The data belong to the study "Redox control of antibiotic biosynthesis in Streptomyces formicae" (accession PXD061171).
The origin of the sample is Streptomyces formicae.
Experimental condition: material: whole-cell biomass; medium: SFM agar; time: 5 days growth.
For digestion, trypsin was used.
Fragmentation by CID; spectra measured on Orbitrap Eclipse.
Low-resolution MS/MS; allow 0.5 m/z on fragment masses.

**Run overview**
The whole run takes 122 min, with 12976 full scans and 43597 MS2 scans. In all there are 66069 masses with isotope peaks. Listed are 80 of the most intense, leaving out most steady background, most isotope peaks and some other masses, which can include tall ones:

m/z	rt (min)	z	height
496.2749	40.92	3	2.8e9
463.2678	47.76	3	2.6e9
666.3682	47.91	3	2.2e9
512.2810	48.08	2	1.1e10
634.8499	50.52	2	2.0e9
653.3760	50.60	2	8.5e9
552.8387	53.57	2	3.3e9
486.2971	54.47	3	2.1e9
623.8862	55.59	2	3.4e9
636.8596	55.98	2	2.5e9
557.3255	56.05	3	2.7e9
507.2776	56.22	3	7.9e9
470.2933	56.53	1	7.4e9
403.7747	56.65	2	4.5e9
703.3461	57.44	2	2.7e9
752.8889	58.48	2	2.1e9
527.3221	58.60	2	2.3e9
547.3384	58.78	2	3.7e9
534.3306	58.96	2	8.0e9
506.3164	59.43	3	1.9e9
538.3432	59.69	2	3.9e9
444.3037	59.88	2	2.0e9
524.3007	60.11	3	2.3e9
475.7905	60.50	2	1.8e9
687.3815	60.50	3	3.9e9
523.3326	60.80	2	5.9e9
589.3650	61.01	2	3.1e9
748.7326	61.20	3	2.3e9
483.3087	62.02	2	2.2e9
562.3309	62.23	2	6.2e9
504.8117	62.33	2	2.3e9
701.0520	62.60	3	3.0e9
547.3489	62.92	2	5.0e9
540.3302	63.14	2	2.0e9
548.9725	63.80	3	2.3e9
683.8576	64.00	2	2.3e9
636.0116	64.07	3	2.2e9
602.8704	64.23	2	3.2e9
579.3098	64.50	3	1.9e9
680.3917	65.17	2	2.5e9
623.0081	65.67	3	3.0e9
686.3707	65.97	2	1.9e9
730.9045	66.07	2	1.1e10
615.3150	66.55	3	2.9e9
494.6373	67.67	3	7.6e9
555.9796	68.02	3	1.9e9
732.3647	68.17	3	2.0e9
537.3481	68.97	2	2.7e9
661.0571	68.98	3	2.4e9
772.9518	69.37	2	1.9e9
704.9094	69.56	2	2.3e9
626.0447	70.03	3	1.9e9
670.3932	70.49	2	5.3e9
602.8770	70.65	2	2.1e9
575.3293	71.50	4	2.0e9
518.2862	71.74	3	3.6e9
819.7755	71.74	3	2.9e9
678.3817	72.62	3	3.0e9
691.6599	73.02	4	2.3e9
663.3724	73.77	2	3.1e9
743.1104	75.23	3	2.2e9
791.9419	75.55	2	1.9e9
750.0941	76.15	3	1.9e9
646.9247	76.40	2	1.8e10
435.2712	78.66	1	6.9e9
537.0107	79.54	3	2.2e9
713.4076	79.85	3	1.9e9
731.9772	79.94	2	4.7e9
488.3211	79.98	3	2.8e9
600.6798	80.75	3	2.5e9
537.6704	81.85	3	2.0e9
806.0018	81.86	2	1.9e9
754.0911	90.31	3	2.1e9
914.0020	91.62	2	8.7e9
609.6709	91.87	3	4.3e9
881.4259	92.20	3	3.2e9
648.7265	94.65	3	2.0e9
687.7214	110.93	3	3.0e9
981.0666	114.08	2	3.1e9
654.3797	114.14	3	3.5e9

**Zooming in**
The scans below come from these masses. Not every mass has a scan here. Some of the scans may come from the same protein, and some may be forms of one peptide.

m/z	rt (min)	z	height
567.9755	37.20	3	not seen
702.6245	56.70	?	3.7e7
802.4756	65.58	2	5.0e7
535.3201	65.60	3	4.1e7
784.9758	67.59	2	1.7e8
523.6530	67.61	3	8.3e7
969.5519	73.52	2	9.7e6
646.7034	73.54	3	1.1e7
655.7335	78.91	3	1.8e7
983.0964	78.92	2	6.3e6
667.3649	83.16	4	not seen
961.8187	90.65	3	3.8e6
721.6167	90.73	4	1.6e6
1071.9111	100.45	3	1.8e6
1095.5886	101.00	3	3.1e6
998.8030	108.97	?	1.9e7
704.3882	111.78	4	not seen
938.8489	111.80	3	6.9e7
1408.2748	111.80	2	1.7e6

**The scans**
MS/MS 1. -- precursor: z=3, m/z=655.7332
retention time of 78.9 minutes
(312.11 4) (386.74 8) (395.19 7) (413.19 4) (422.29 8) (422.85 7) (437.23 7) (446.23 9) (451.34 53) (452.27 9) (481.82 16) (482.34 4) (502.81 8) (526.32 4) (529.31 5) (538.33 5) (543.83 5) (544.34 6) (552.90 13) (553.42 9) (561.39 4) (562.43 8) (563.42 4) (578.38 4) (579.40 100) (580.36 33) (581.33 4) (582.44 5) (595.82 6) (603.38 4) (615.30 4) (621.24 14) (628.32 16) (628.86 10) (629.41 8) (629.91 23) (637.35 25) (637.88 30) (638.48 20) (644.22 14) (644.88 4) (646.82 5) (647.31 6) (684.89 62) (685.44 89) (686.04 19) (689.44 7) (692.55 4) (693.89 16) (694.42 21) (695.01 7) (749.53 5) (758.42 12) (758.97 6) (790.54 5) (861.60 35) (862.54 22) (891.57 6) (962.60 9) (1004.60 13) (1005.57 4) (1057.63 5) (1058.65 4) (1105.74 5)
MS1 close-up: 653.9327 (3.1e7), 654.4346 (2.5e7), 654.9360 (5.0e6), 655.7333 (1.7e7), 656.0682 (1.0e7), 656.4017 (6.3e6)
ID: [TMTpro]-TGLITAPVDTLQK[TMTpro]
Estimated probability: 0.99
Marked peaks: 422.29 [b6-H2O++], 451.34 [y1], 452.27 [y1 iso1], 529.31 [b8++], 552.90 [y7++], 561.39 [y2-H2O], 562.43 [y2-NH3], 563.42 [y2-NH3 iso1], 579.40 [y2], 580.36 [y2 iso1], 628.32 [b10-H2O++], 629.91 [y9-H2O++], 637.35 [b10++], 684.89 [b11-H2O++], 689.44 [b4], 692.55 [y3], 693.89 [b11++], 758.42 [b12++], 790.54 [b5], 861.60 [b6], 862.54 [b6 iso1], 891.57 [y5-NH3], 1057.63 [b8], 1058.65 [b8 iso1]

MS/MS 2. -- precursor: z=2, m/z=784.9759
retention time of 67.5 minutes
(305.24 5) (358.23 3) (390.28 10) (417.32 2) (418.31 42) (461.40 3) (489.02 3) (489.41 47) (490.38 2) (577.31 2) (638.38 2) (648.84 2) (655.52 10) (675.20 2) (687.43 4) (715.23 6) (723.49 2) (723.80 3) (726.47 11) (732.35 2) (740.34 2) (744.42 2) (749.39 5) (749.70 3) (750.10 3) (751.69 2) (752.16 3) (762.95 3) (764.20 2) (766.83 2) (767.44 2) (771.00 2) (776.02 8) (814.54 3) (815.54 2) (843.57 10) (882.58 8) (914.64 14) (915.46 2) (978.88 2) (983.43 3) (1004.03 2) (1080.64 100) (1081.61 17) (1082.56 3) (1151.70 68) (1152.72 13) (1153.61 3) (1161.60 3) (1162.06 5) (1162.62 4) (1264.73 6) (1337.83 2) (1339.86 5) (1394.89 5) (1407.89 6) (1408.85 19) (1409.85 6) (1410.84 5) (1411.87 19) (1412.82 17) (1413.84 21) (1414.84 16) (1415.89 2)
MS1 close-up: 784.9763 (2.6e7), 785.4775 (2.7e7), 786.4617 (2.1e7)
ID: [TMTpro]-LAPTGVAPAAGALR
Estimated probability: 0.99
Marked peaks: 390.28 [a1], 418.31 [b1], 461.40 [a2], 489.41 [b2], 490.38 [b2 iso1], 638.38 [y7-NH3], 655.52 [y7], 687.43 [b4], 726.47 [y8 or b5-H2O], 744.42 [b5], 776.02 [precursor-H2O++], 843.57 [b6], 882.58 [y10], 914.64 [b7], 915.46 [b7 iso1], 1080.64 [y12], 1081.61 [y12 iso1], 1151.70 [y13], 1152.72 [y13 iso1], 1264.73 [b12-NH3], 1394.89 [b13]

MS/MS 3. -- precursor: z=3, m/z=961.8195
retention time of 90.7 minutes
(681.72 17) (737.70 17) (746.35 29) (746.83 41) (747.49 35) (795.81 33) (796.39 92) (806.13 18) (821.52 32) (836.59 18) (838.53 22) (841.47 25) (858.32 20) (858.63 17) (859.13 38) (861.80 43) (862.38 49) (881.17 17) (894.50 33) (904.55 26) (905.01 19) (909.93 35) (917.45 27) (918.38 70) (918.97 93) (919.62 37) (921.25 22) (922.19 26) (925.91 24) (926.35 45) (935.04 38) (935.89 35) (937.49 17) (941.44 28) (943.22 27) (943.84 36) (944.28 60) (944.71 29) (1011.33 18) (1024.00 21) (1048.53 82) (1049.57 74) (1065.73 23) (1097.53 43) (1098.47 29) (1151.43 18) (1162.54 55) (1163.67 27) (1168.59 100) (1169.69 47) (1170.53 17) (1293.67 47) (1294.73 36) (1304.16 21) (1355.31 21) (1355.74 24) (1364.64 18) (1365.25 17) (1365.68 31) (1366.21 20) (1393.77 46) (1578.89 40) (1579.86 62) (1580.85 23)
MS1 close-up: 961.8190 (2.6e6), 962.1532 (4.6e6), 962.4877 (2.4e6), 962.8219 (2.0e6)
ID: [TMTpro]-STWAAFEAHGEVMNPLTATYLNR
Estimated probability: 0.99
Marked peaks: 746.83 [b11++], 796.39 [b12++], 821.52 [b5], 838.53 [y7], 858.32 [y15++], 861.80 [b13++], 918.38 [b14++], 1048.53 [y9], 1097.53 [b7], 1098.47 [b7 iso1], 1162.54 [y10], 1163.67 [y10 iso1], 1168.59 [b8], 1169.69 [b8 iso1], 1293.67 [y11], 1294.73 [y11 iso1], 1355.31 [b22++], 1578.89 [y14]

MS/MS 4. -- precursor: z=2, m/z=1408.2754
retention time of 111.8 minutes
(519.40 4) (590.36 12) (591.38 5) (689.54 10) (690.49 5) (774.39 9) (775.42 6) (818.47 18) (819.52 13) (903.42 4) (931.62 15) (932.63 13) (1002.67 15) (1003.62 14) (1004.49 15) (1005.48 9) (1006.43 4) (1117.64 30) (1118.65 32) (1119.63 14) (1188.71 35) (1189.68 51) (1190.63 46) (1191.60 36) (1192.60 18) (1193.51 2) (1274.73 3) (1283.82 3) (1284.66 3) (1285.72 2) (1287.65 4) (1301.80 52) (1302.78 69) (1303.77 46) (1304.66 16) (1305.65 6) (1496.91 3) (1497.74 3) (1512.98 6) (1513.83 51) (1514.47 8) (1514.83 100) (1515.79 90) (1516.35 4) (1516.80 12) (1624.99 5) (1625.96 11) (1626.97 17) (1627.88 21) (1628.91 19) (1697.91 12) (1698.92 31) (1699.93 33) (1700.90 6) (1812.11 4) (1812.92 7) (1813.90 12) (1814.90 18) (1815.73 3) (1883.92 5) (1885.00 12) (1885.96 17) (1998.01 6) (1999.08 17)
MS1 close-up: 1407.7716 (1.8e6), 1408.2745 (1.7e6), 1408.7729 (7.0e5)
ID: [TMTpro]-TLAVELADALPLIWTEGQSAGAAGR via the M+1 peak
Estimated probability: 0.98
Marked peaks: 519.40 [b2], 590.36 [b3], 591.38 [b3 iso1], 689.54 [b4], 690.49 [b4 iso1], 774.39 [y9], 818.47 [b5], 903.42 [y10], 931.62 [b6], 1002.67 [b7], 1004.49 [y11], 1005.48 [y11 iso1], 1117.64 [b8], 1188.71 [b9], 1190.63 [y12], 1191.60 [y12 iso1], 1283.82 [b10-H2O], 1301.80 [b10], 1496.91 [y15-NH3], 1497.74 [y15-NH3 iso1], 1513.83 [y15], 1624.99 [b13], 1626.97 [y16], 1627.88 [y16 iso1], 1697.91 [y17], 1812.92 [y18], 1883.92 [y19]

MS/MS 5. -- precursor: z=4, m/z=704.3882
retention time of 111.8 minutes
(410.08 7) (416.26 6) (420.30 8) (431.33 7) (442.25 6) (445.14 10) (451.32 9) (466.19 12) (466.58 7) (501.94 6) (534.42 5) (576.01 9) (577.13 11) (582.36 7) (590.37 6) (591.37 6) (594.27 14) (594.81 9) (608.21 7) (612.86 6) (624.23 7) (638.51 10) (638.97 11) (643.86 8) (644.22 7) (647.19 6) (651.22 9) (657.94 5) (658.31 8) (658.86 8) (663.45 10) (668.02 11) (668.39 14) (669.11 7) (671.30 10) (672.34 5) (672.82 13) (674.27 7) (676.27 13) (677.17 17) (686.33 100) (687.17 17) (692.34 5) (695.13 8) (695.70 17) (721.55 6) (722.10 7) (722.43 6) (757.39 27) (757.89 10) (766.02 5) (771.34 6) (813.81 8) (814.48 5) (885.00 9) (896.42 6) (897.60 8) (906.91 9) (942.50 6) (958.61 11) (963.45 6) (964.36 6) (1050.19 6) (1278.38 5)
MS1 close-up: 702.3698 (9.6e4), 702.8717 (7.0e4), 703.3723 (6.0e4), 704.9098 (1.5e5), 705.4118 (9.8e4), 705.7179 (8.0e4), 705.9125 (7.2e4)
ID: [TMTpro]-TLAVELADALPLIWTEGQSAGAAGR
Estimated probability: 0.90
Marked peaks: 431.33 [y5], 590.37 [b3], 671.30 [b4-H2O], 672.34 [b4-H2O iso1], 757.89 [y15++], 906.91 [y18++], 942.50 [y19++]

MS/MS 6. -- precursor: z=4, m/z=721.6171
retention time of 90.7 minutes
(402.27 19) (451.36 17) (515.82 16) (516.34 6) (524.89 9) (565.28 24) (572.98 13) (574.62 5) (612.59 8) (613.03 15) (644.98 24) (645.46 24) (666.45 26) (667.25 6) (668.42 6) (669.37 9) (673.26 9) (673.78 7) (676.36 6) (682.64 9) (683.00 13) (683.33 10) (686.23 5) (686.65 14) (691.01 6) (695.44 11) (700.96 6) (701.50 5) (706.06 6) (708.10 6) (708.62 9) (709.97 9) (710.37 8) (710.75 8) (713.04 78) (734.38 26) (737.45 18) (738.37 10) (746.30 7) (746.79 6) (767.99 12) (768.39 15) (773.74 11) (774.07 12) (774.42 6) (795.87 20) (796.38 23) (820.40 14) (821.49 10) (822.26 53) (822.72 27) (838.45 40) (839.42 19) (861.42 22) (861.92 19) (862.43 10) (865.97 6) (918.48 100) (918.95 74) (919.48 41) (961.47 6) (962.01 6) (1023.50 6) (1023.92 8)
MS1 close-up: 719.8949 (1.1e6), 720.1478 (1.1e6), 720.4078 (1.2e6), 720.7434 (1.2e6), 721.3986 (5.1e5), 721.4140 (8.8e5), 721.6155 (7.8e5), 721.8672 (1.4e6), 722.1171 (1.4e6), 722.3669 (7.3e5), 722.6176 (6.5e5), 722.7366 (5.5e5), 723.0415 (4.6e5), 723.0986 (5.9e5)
Same neutral mass as scan 3, in a different charge state and at about the same time. The peaks in common include that scan's b12++, b13++, b14++ and y7.
ID: [TMTpro]-STWAAFEAHGEVMNPLTATYLNR
Estimated probability: 0.99
Marked peaks: 402.27 [y3], 524.89 [y9++], 565.28 [y4], 666.45 [y5], 667.25 [y5 iso1], 737.45 [y6], 738.37 [y6 iso1], 746.30 [b11++], 796.38 [b12++], 838.45 [y7], 839.42 [y7 iso1], 861.42 [b13++], 918.48 [b14++]

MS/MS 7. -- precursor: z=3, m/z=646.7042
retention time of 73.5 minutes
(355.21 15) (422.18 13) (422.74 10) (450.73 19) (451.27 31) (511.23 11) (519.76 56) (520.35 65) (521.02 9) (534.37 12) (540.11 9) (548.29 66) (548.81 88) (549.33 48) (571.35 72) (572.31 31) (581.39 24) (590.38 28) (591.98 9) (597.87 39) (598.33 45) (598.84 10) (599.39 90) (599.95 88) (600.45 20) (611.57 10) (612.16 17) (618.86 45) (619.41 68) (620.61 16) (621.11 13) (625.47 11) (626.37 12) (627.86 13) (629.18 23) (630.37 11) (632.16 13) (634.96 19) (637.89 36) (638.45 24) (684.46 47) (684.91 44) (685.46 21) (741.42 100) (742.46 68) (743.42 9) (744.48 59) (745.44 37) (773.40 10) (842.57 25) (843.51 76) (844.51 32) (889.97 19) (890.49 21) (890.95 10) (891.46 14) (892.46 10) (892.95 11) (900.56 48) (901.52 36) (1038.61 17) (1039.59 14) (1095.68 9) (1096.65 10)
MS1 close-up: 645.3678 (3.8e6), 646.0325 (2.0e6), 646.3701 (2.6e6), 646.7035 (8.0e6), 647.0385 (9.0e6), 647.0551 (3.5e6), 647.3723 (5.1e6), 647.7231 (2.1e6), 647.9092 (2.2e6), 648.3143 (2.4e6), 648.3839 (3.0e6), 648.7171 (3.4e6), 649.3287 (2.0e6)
ID: [TMTpro]-NEPVVGPVTGLPVEAR
Estimated probability: 0.99
Marked peaks: 519.76 [y10++], 548.29 [b2 or y11++], 571.35 [y5], 572.31 [y5 iso1], 590.38 [b9-H2O++], 598.33 [y12++], 599.39 [b9++], 618.86 [b10-H2O++], 627.86 [b10++], 684.46 [y6], 741.42 [y7], 744.48 [b4], 745.44 [b4 iso1], 842.57 [y8], 843.51 [b5], 844.51 [b5 iso1], 900.56 [b6], 1038.61 [y10], 1039.59 [y10 iso1], 1095.68 [y11], 1096.65 [b8]

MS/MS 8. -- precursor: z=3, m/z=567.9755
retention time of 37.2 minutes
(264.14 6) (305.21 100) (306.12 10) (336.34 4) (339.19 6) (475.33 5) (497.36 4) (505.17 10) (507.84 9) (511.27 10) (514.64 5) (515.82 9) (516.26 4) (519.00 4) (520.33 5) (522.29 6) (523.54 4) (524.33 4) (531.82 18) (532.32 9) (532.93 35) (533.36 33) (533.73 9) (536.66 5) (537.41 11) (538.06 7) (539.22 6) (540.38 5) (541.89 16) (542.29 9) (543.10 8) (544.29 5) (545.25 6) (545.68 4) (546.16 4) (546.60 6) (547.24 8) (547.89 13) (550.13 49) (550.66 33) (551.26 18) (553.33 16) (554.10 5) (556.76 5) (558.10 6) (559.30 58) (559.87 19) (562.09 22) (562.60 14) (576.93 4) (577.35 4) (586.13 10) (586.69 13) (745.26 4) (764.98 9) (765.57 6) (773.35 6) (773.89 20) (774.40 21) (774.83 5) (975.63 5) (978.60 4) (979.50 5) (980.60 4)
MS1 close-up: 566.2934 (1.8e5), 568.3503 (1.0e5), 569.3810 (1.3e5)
ID: not identified

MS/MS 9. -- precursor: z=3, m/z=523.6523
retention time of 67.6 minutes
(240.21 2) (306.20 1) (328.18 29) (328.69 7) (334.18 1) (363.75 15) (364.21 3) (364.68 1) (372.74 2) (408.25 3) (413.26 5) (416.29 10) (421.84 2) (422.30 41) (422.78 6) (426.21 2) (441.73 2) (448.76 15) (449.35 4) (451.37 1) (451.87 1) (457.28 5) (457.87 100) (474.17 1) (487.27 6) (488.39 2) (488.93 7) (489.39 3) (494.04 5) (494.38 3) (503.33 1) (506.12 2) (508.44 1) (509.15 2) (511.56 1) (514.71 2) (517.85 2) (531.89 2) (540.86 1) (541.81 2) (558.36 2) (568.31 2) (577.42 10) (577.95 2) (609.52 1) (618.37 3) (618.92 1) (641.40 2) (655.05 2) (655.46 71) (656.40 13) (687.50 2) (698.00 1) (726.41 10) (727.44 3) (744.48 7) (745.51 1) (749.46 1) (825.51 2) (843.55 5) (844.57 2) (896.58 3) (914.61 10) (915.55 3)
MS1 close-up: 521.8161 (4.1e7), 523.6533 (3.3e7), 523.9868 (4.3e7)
Same neutral mass as scan 2, in a different charge state and at about the same time. Recurring here: scan 2's b2, b4, b5, b6, b7 and y7.
ID: [TMTpro]-LAPTGVAPAAGALR
Estimated probability: 0.99
Marked peaks: 328.18 [y7++], 363.75 [y8++], 413.26 [y9++], 416.29 [y4], 422.30 [b6++], 448.76 [b7-H2O++], 457.87 [b7++], 487.27 [y5], 488.39 [y5 iso1], 489.39 [b2], 541.81 [b9++], 577.42 [b10++], 641.40 [b12++], 655.46 [y7], 656.40 [y7 iso1], 687.50 [b4], 726.41 [y8], 727.44 [y8 iso1], 744.48 [b5], 745.51 [b5 iso1], 843.55 [b6], 844.57 [b6 iso1], 896.58 [b7-H2O], 914.61 [b7], 915.55 [b7 iso1]

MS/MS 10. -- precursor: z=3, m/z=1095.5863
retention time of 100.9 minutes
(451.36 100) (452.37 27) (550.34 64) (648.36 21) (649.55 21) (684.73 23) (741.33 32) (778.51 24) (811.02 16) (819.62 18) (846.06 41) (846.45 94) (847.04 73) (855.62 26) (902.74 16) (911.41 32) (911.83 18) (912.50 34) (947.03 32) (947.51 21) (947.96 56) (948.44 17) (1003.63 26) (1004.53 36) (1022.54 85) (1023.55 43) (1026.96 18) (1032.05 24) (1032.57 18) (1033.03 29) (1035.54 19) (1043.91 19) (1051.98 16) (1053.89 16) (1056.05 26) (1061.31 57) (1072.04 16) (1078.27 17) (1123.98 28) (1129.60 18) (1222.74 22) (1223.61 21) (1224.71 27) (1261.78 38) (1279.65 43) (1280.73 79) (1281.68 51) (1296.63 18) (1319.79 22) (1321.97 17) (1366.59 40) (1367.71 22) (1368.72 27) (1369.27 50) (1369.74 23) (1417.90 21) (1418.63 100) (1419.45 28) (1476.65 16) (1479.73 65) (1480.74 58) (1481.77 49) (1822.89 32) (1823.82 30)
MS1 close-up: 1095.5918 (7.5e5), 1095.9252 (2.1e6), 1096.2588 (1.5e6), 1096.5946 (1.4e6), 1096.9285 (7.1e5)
ID: [TMTpro]-AYADANEANAAIGTAIALGSLDEEVVK[TMTpro]
Estimated probability: 0.90
Marked peaks: 451.36 [y1], 452.37 [y1 iso1], 550.34 [y2], 648.36 [b10++], 649.55 [y3], 778.51 [y4], 819.62 [b14++], 846.06 [b15-H2O++], 911.41 [b16++], 947.03 [b17++], 1003.63 [b18++], 1004.53 [y6-H2O], 1022.54 [y6], 1023.55 [y6 iso1], 1032.05 [b19++], 1123.98 [y20++], 1222.74 [y8], 1223.61 [y8 iso1], 1279.65 [y9], 1280.73 [y23++], 1366.59 [b11], 1367.71 [b11 iso1], 1417.90 [b26++], 1479.73 [b12], 1480.74 [b12 iso1]

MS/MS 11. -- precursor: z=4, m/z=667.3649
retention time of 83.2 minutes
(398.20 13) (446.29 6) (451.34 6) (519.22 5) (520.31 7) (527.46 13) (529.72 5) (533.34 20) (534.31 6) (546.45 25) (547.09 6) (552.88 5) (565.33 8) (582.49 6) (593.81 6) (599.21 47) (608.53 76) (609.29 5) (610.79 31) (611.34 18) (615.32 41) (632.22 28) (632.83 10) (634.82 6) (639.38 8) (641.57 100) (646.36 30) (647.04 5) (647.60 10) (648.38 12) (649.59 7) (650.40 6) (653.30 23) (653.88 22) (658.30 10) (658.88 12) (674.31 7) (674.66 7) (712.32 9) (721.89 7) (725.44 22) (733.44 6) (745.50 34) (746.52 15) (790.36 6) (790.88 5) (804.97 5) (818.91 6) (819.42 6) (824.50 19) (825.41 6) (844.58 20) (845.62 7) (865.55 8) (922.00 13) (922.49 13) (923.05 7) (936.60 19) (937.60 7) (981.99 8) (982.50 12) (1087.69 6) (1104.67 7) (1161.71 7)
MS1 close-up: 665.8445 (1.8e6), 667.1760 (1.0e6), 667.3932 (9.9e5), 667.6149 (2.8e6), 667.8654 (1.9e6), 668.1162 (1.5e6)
ID: [TMTpro]-YAGEVPHAELAHGWVVLSTVAR
Estimated probability: 0.99
Marked peaks: 446.29 [y4], 527.46 [b12+++], 533.34 [y5], 534.31 [y5 iso1], 546.45 [b13+++], 565.33 [b8++], 608.53 [b14+++], 615.32 [y17+++], 639.38 [y12-H2O++], 641.57 [b15+++], 646.36 [y6], 648.38 [y12++ or y18+++], 712.32 [b17+++], 721.89 [b11++], 725.44 [b4], 745.50 [y7], 746.52 [y7 iso1], 790.36 [b12++], 804.97 [y15++], 818.91 [b13++], 824.50 [b5], 825.41 [b5 iso1], 844.58 [y8], 845.62 [y8 iso1], 922.00 [y17++], 1087.69 [y10], 1161.71 [b19++]

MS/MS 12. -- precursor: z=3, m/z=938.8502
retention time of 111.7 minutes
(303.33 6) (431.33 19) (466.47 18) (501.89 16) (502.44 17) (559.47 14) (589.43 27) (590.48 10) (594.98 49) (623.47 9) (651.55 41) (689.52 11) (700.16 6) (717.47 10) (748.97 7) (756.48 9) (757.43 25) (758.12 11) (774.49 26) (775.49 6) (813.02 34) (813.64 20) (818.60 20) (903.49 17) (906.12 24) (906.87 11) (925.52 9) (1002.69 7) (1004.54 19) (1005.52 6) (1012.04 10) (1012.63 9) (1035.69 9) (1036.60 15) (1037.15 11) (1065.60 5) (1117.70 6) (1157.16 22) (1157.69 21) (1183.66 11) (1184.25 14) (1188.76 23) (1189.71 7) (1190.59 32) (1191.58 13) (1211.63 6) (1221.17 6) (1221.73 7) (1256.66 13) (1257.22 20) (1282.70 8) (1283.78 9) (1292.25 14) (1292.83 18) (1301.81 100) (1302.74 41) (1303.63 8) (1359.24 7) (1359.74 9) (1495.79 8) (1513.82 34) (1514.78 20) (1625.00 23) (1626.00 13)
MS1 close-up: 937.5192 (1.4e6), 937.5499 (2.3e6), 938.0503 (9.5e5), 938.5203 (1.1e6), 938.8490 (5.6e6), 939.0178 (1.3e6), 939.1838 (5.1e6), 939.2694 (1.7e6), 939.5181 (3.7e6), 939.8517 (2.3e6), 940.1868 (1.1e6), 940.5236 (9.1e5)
ID: [TMTpro]-TLAVELADALPLIWTEGQSAGAAGR
Estimated probability: 0.99
Marked peaks: 303.33 [y3], 431.33 [y5], 466.47 [b6++], 501.89 [b7++], 559.47 [b8++], 589.43 [y7], 594.98 [b9++], 651.55 [b10++], 689.52 [b4], 717.47 [y8], 756.48 [b12++ or y9-H2O], 757.43 [y15++ or y9-NH3], 774.49 [y9], 775.49 [y9 iso1], 813.02 [b13++], 818.60 [b5], 903.49 [y10], 906.12 [b14++], 1002.69 [b7], 1004.54 [y11], 1005.52 [y11 iso1], 1117.70 [b8], 1157.16 [b19++], 1188.76 [b9], 1189.71 [b9 iso1], 1190.59 [y12], 1191.58 [y12 iso1], 1221.17 [b21++], 1256.66 [b22++], 1292.25 [b23++], 1301.81 [b10], 1302.74 [b10 iso1], 1495.79 [y15-H2O], 1513.82 [y15], 1514.78 [y15 iso1], 1625.00 [b13], 1626.00 [b13 iso1]

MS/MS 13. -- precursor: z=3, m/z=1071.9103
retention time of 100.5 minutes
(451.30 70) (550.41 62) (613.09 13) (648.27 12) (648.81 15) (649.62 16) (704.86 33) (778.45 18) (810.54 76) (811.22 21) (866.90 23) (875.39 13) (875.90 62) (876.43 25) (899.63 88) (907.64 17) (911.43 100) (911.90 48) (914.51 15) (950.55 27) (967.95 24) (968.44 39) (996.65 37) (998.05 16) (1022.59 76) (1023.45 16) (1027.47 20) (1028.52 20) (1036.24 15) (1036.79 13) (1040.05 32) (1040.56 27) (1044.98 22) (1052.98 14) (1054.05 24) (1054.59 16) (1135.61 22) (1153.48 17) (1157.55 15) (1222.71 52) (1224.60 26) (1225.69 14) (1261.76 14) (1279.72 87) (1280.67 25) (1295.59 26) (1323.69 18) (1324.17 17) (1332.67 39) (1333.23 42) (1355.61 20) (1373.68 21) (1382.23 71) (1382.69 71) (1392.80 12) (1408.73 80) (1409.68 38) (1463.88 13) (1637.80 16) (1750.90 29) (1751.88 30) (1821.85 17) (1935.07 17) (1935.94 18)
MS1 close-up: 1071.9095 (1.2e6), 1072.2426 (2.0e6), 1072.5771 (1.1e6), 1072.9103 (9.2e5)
Compared with scan 10, the neutral mass is about 71.03 Da lighter. The peaks in common include scan 10's y1, y2, y3, y4, y6, y8 and y9. Shifted by that mass, divided by the ion's charge: scan 10's b11 to 1295.59 (b10 here), b12 to 1408.73 (b11 here), b16++ to 875.90 (b15++ here), b17++ to 911.43 (b16++ here), b18++ to 967.95 (b17++ here).
ID: [TMTpro]-YADANEANAAIGTAIALGSLDEEVVK[TMTpro]
Estimated probability: 0.99
Marked peaks: 451.30 [y1], 550.41 [y2], 649.62 [y3], 704.86 [b11++], 778.45 [y4], 810.54 [b14-H2O++], 875.90 [b15++], 907.64 [y5], 911.43 [b16++], 950.55 [b6-H2O], 967.95 [b17++], 968.44 [b6], 996.65 [b18++], 1022.59 [y6], 1023.45 [y6 iso1], 1040.05 [b19++], 1135.61 [y7], 1153.48 [b8], 1222.71 [y8], 1224.60 [b9], 1225.69 [b9 iso1], 1261.76 [y9-H2O], 1279.72 [y9], 1295.59 [b10], 1323.69 [b24-H2O++], 1332.67 [b24++], 1373.68 [y25++ or b25-H2O++], 1382.69 [b25++], 1392.80 [y10], 1408.73 [b11], 1409.68 [b11 iso1], 1463.88 [y11], 1637.80 [b14], 1750.90 [b15], 1751.88 [b15 iso1], 1821.85 [b16], 1935.07 [b17], 1935.94 [b17 iso1]

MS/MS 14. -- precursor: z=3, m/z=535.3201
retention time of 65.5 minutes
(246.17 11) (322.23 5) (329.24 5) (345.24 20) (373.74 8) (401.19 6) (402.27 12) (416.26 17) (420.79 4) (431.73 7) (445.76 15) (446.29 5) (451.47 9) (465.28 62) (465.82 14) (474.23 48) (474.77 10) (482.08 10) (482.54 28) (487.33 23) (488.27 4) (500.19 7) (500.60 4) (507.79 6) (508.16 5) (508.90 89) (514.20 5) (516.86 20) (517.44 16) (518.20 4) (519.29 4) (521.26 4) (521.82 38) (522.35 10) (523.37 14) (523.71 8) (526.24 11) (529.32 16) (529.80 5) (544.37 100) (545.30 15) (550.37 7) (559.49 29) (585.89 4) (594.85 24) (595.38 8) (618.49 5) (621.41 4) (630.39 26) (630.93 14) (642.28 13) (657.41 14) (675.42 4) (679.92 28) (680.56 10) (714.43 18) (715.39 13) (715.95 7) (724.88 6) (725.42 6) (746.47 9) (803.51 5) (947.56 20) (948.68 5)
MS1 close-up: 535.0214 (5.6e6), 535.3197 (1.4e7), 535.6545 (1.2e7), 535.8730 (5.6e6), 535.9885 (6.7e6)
ID: [TMTpro]-VITGAGSGIGAAVAR
Estimated probability: 0.99
Marked peaks: 246.17 [y2], 329.24 [y7++], 345.24 [y3], 401.19 [y9++], 416.26 [y4], 445.76 [b7++], 465.28 [y11++], 474.23 [b8++], 487.33 [y5], 488.27 [y5 iso1], 517.44 [b2], 521.82 [b9-H2O++], 529.32 [precursor-H2O+++], 544.37 [y6], 545.30 [y6 iso1], 550.37 [b10-H2O++], 559.49 [b10++], 585.89 [b11-H2O++], 594.85 [b11++], 618.49 [b3], 621.41 [b12-H2O++], 630.39 [b12++], 657.41 [y7], 675.42 [b4], 679.92 [b13++], 714.43 [y8], 746.47 [b5], 803.51 [b6], 947.56 [b8], 948.68 [b8 iso1]

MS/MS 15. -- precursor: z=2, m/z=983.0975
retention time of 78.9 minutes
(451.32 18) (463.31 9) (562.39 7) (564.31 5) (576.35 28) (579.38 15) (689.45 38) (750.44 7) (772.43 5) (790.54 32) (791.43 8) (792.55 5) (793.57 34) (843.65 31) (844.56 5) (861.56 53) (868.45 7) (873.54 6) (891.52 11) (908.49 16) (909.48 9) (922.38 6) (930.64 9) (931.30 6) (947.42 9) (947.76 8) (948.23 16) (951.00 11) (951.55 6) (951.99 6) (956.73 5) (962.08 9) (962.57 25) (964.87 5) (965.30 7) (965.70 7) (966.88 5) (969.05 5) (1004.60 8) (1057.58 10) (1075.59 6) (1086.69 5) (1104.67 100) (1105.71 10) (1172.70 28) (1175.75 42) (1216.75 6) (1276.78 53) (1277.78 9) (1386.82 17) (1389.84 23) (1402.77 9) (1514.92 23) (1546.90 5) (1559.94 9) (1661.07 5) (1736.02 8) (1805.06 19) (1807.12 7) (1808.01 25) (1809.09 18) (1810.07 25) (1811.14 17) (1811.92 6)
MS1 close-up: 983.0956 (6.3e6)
Same neutral mass as scan 1, at another charge and at about the same time. The peaks in common include that scan's b4, b5, b6, b8, y1 and y2.
ID: [TMTpro]-TGLITAPVDTLQK[TMTpro]
Estimated probability: 0.99
Marked peaks: 451.32 [y1], 463.31 [b2], 562.39 [y2-NH3], 576.35 [b3], 579.38 [y2], 689.45 [b4], 772.43 [b5-H2O], 790.54 [b5], 791.43 [b5 iso1], 793.57 [y4], 861.56 [b6], 891.52 [y5-NH3], 908.49 [y5], 909.48 [y5 iso1], 930.64 [a7], 1057.58 [b8], 1086.69 [y7-H2O], 1104.67 [y7], 1105.71 [y7 iso1], 1172.70 [b9], 1175.75 [y8], 1276.78 [y9], 1277.78 [y9 iso1], 1386.82 [b11], 1389.84 [y10], 1514.92 [b12], 1559.94 [y12]

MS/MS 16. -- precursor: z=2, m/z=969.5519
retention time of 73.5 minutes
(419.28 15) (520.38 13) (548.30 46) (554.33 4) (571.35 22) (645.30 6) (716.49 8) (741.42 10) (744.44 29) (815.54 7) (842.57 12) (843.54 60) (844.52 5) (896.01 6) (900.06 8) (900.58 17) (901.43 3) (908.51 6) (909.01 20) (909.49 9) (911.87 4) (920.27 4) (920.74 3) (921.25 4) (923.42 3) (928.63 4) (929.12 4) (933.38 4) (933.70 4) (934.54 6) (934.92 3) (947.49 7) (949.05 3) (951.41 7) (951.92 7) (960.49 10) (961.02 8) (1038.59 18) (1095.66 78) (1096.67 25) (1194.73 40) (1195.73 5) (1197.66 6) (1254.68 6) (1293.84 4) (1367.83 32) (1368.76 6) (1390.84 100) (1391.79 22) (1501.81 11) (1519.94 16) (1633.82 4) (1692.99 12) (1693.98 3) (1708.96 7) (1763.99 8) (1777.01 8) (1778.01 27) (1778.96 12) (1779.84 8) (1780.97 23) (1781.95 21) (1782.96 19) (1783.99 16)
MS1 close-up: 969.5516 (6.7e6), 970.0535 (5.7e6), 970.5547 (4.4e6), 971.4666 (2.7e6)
Same neutral mass as scan 7, at another charge and at about the same time. Recurring here: that scan's b4, b5, b6, y5, y7, y8, y10 and y11.
ID: [TMTpro]-NEPVVGPVTGLPVEAR
Estimated probability: 0.99
Marked peaks: 419.28 [b1], 520.38 [a2], 548.30 [b2], 554.33 [y5-NH3], 571.35 [y5], 645.30 [b3], 716.49 [a4], 741.42 [y7], 744.44 [b4], 815.54 [a5], 842.57 [y8], 843.54 [b5], 844.52 [b5 iso1], 900.58 [b6], 901.43 [b6 iso1], 960.49 [precursor-H2O++], 1038.59 [y10], 1095.66 [y11], 1194.73 [y12], 1195.73 [y12 iso1], 1197.66 [b9], 1254.68 [b10], 1293.84 [y13], 1367.83 [b11], 1368.76 [b11 iso1], 1390.84 [y14], 1391.79 [y14 iso1], 1501.81 [y15-H2O], 1519.94 [y15], 1692.99 [b14], 1693.98 [b14 iso1], 1763.99 [b15]

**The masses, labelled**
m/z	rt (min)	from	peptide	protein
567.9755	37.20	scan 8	not assigned	-
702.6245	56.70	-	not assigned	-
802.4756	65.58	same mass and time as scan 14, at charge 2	[TMTpro]-VITGAGSGIGAAVAR	L-fuco-beta-pyranose dehydrogenase (A0A291QGI6)
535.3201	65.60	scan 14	[TMTpro]-VITGAGSGIGAAVAR	L-fuco-beta-pyranose dehydrogenase (A0A291QGI6)
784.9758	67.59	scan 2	[TMTpro]-LAPTGVAPAAGALR	Regulator of the mannose operon, ManO (A0A291Q942)
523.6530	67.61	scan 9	[TMTpro]-LAPTGVAPAAGALR	Regulator of the mannose operon, ManO (A0A291Q942)
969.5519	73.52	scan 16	[TMTpro]-NEPVVGPVTGLPVEAR	Periplasmic aromatic aldehyde oxidoreductase, molybdenum binding subunit YagR (A0A291Q1S9)
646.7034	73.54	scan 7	[TMTpro]-NEPVVGPVTGLPVEAR	Periplasmic aromatic aldehyde oxidoreductase, molybdenum binding subunit YagR (A0A291Q1S9)
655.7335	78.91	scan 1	[TMTpro]-TGLITAPVDTLQK[TMTpro]	Regulator of the mannose operon, ManO (A0A291Q942)
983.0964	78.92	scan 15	[TMTpro]-TGLITAPVDTLQK[TMTpro]	Regulator of the mannose operon, ManO (A0A291Q942)
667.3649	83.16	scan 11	[TMTpro]-YAGEVPHAELAHGWVVLSTVAR	Periplasmic aromatic aldehyde oxidoreductase, molybdenum binding subunit YagR (A0A291Q1S9)
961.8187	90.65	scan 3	[TMTpro]-STWAAFEAHGEVMNPLTATYLNR	Corrinoid adenosyltransferase (A0A291QG72)
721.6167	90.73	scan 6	[TMTpro]-STWAAFEAHGEVMNPLTATYLNR	Corrinoid adenosyltransferase (A0A291QG72)
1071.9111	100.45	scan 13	[TMTpro]-YADANEANAAIGTAIALGSLDEEVVK[TMTpro]	Corrinoid adenosyltransferase (A0A291QG72)
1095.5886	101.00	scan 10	[TMTpro]-AYADANEANAAIGTAIALGSLDEEVVK[TMTpro]	Corrinoid adenosyltransferase (A0A291QG72)
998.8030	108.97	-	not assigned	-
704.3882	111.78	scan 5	[TMTpro]-TLAVELADALPLIWTEGQSAGAAGR	Regulator of the mannose operon, ManO (A0A291Q942)
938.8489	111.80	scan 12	[TMTpro]-TLAVELADALPLIWTEGQSAGAAGR	Regulator of the mannose operon, ManO (A0A291Q942)
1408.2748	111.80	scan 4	[TMTpro]-TLAVELADALPLIWTEGQSAGAAGR via the M+1 peak	Regulator of the mannose operon, ManO (A0A291Q942)

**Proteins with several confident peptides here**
- Scans 1, 2, 4, 5, 9, 12 and 15: 3 peptides of Regulator of the mannose operon, ManO (KY5_3191c, A0A291Q942). These scans cover residues 85-98, 214-226 and 251-275 of its 399 residues.
- Scans 3, 6, 10 and 13: 3 peptides of Corrinoid adenosyltransferase (KY5_5498c, A0A291QG72). These scans cover residues 34-60 and 141-163 of its 190 residues.
- Scans 7, 11 and 16: 2 peptides of Periplasmic aromatic aldehyde oxidoreductase, molybdenum binding subunit YagR (KY5_0465c, A0A291Q1S9). These scans cover residues 33-54 and 387-402 of its 713 residues.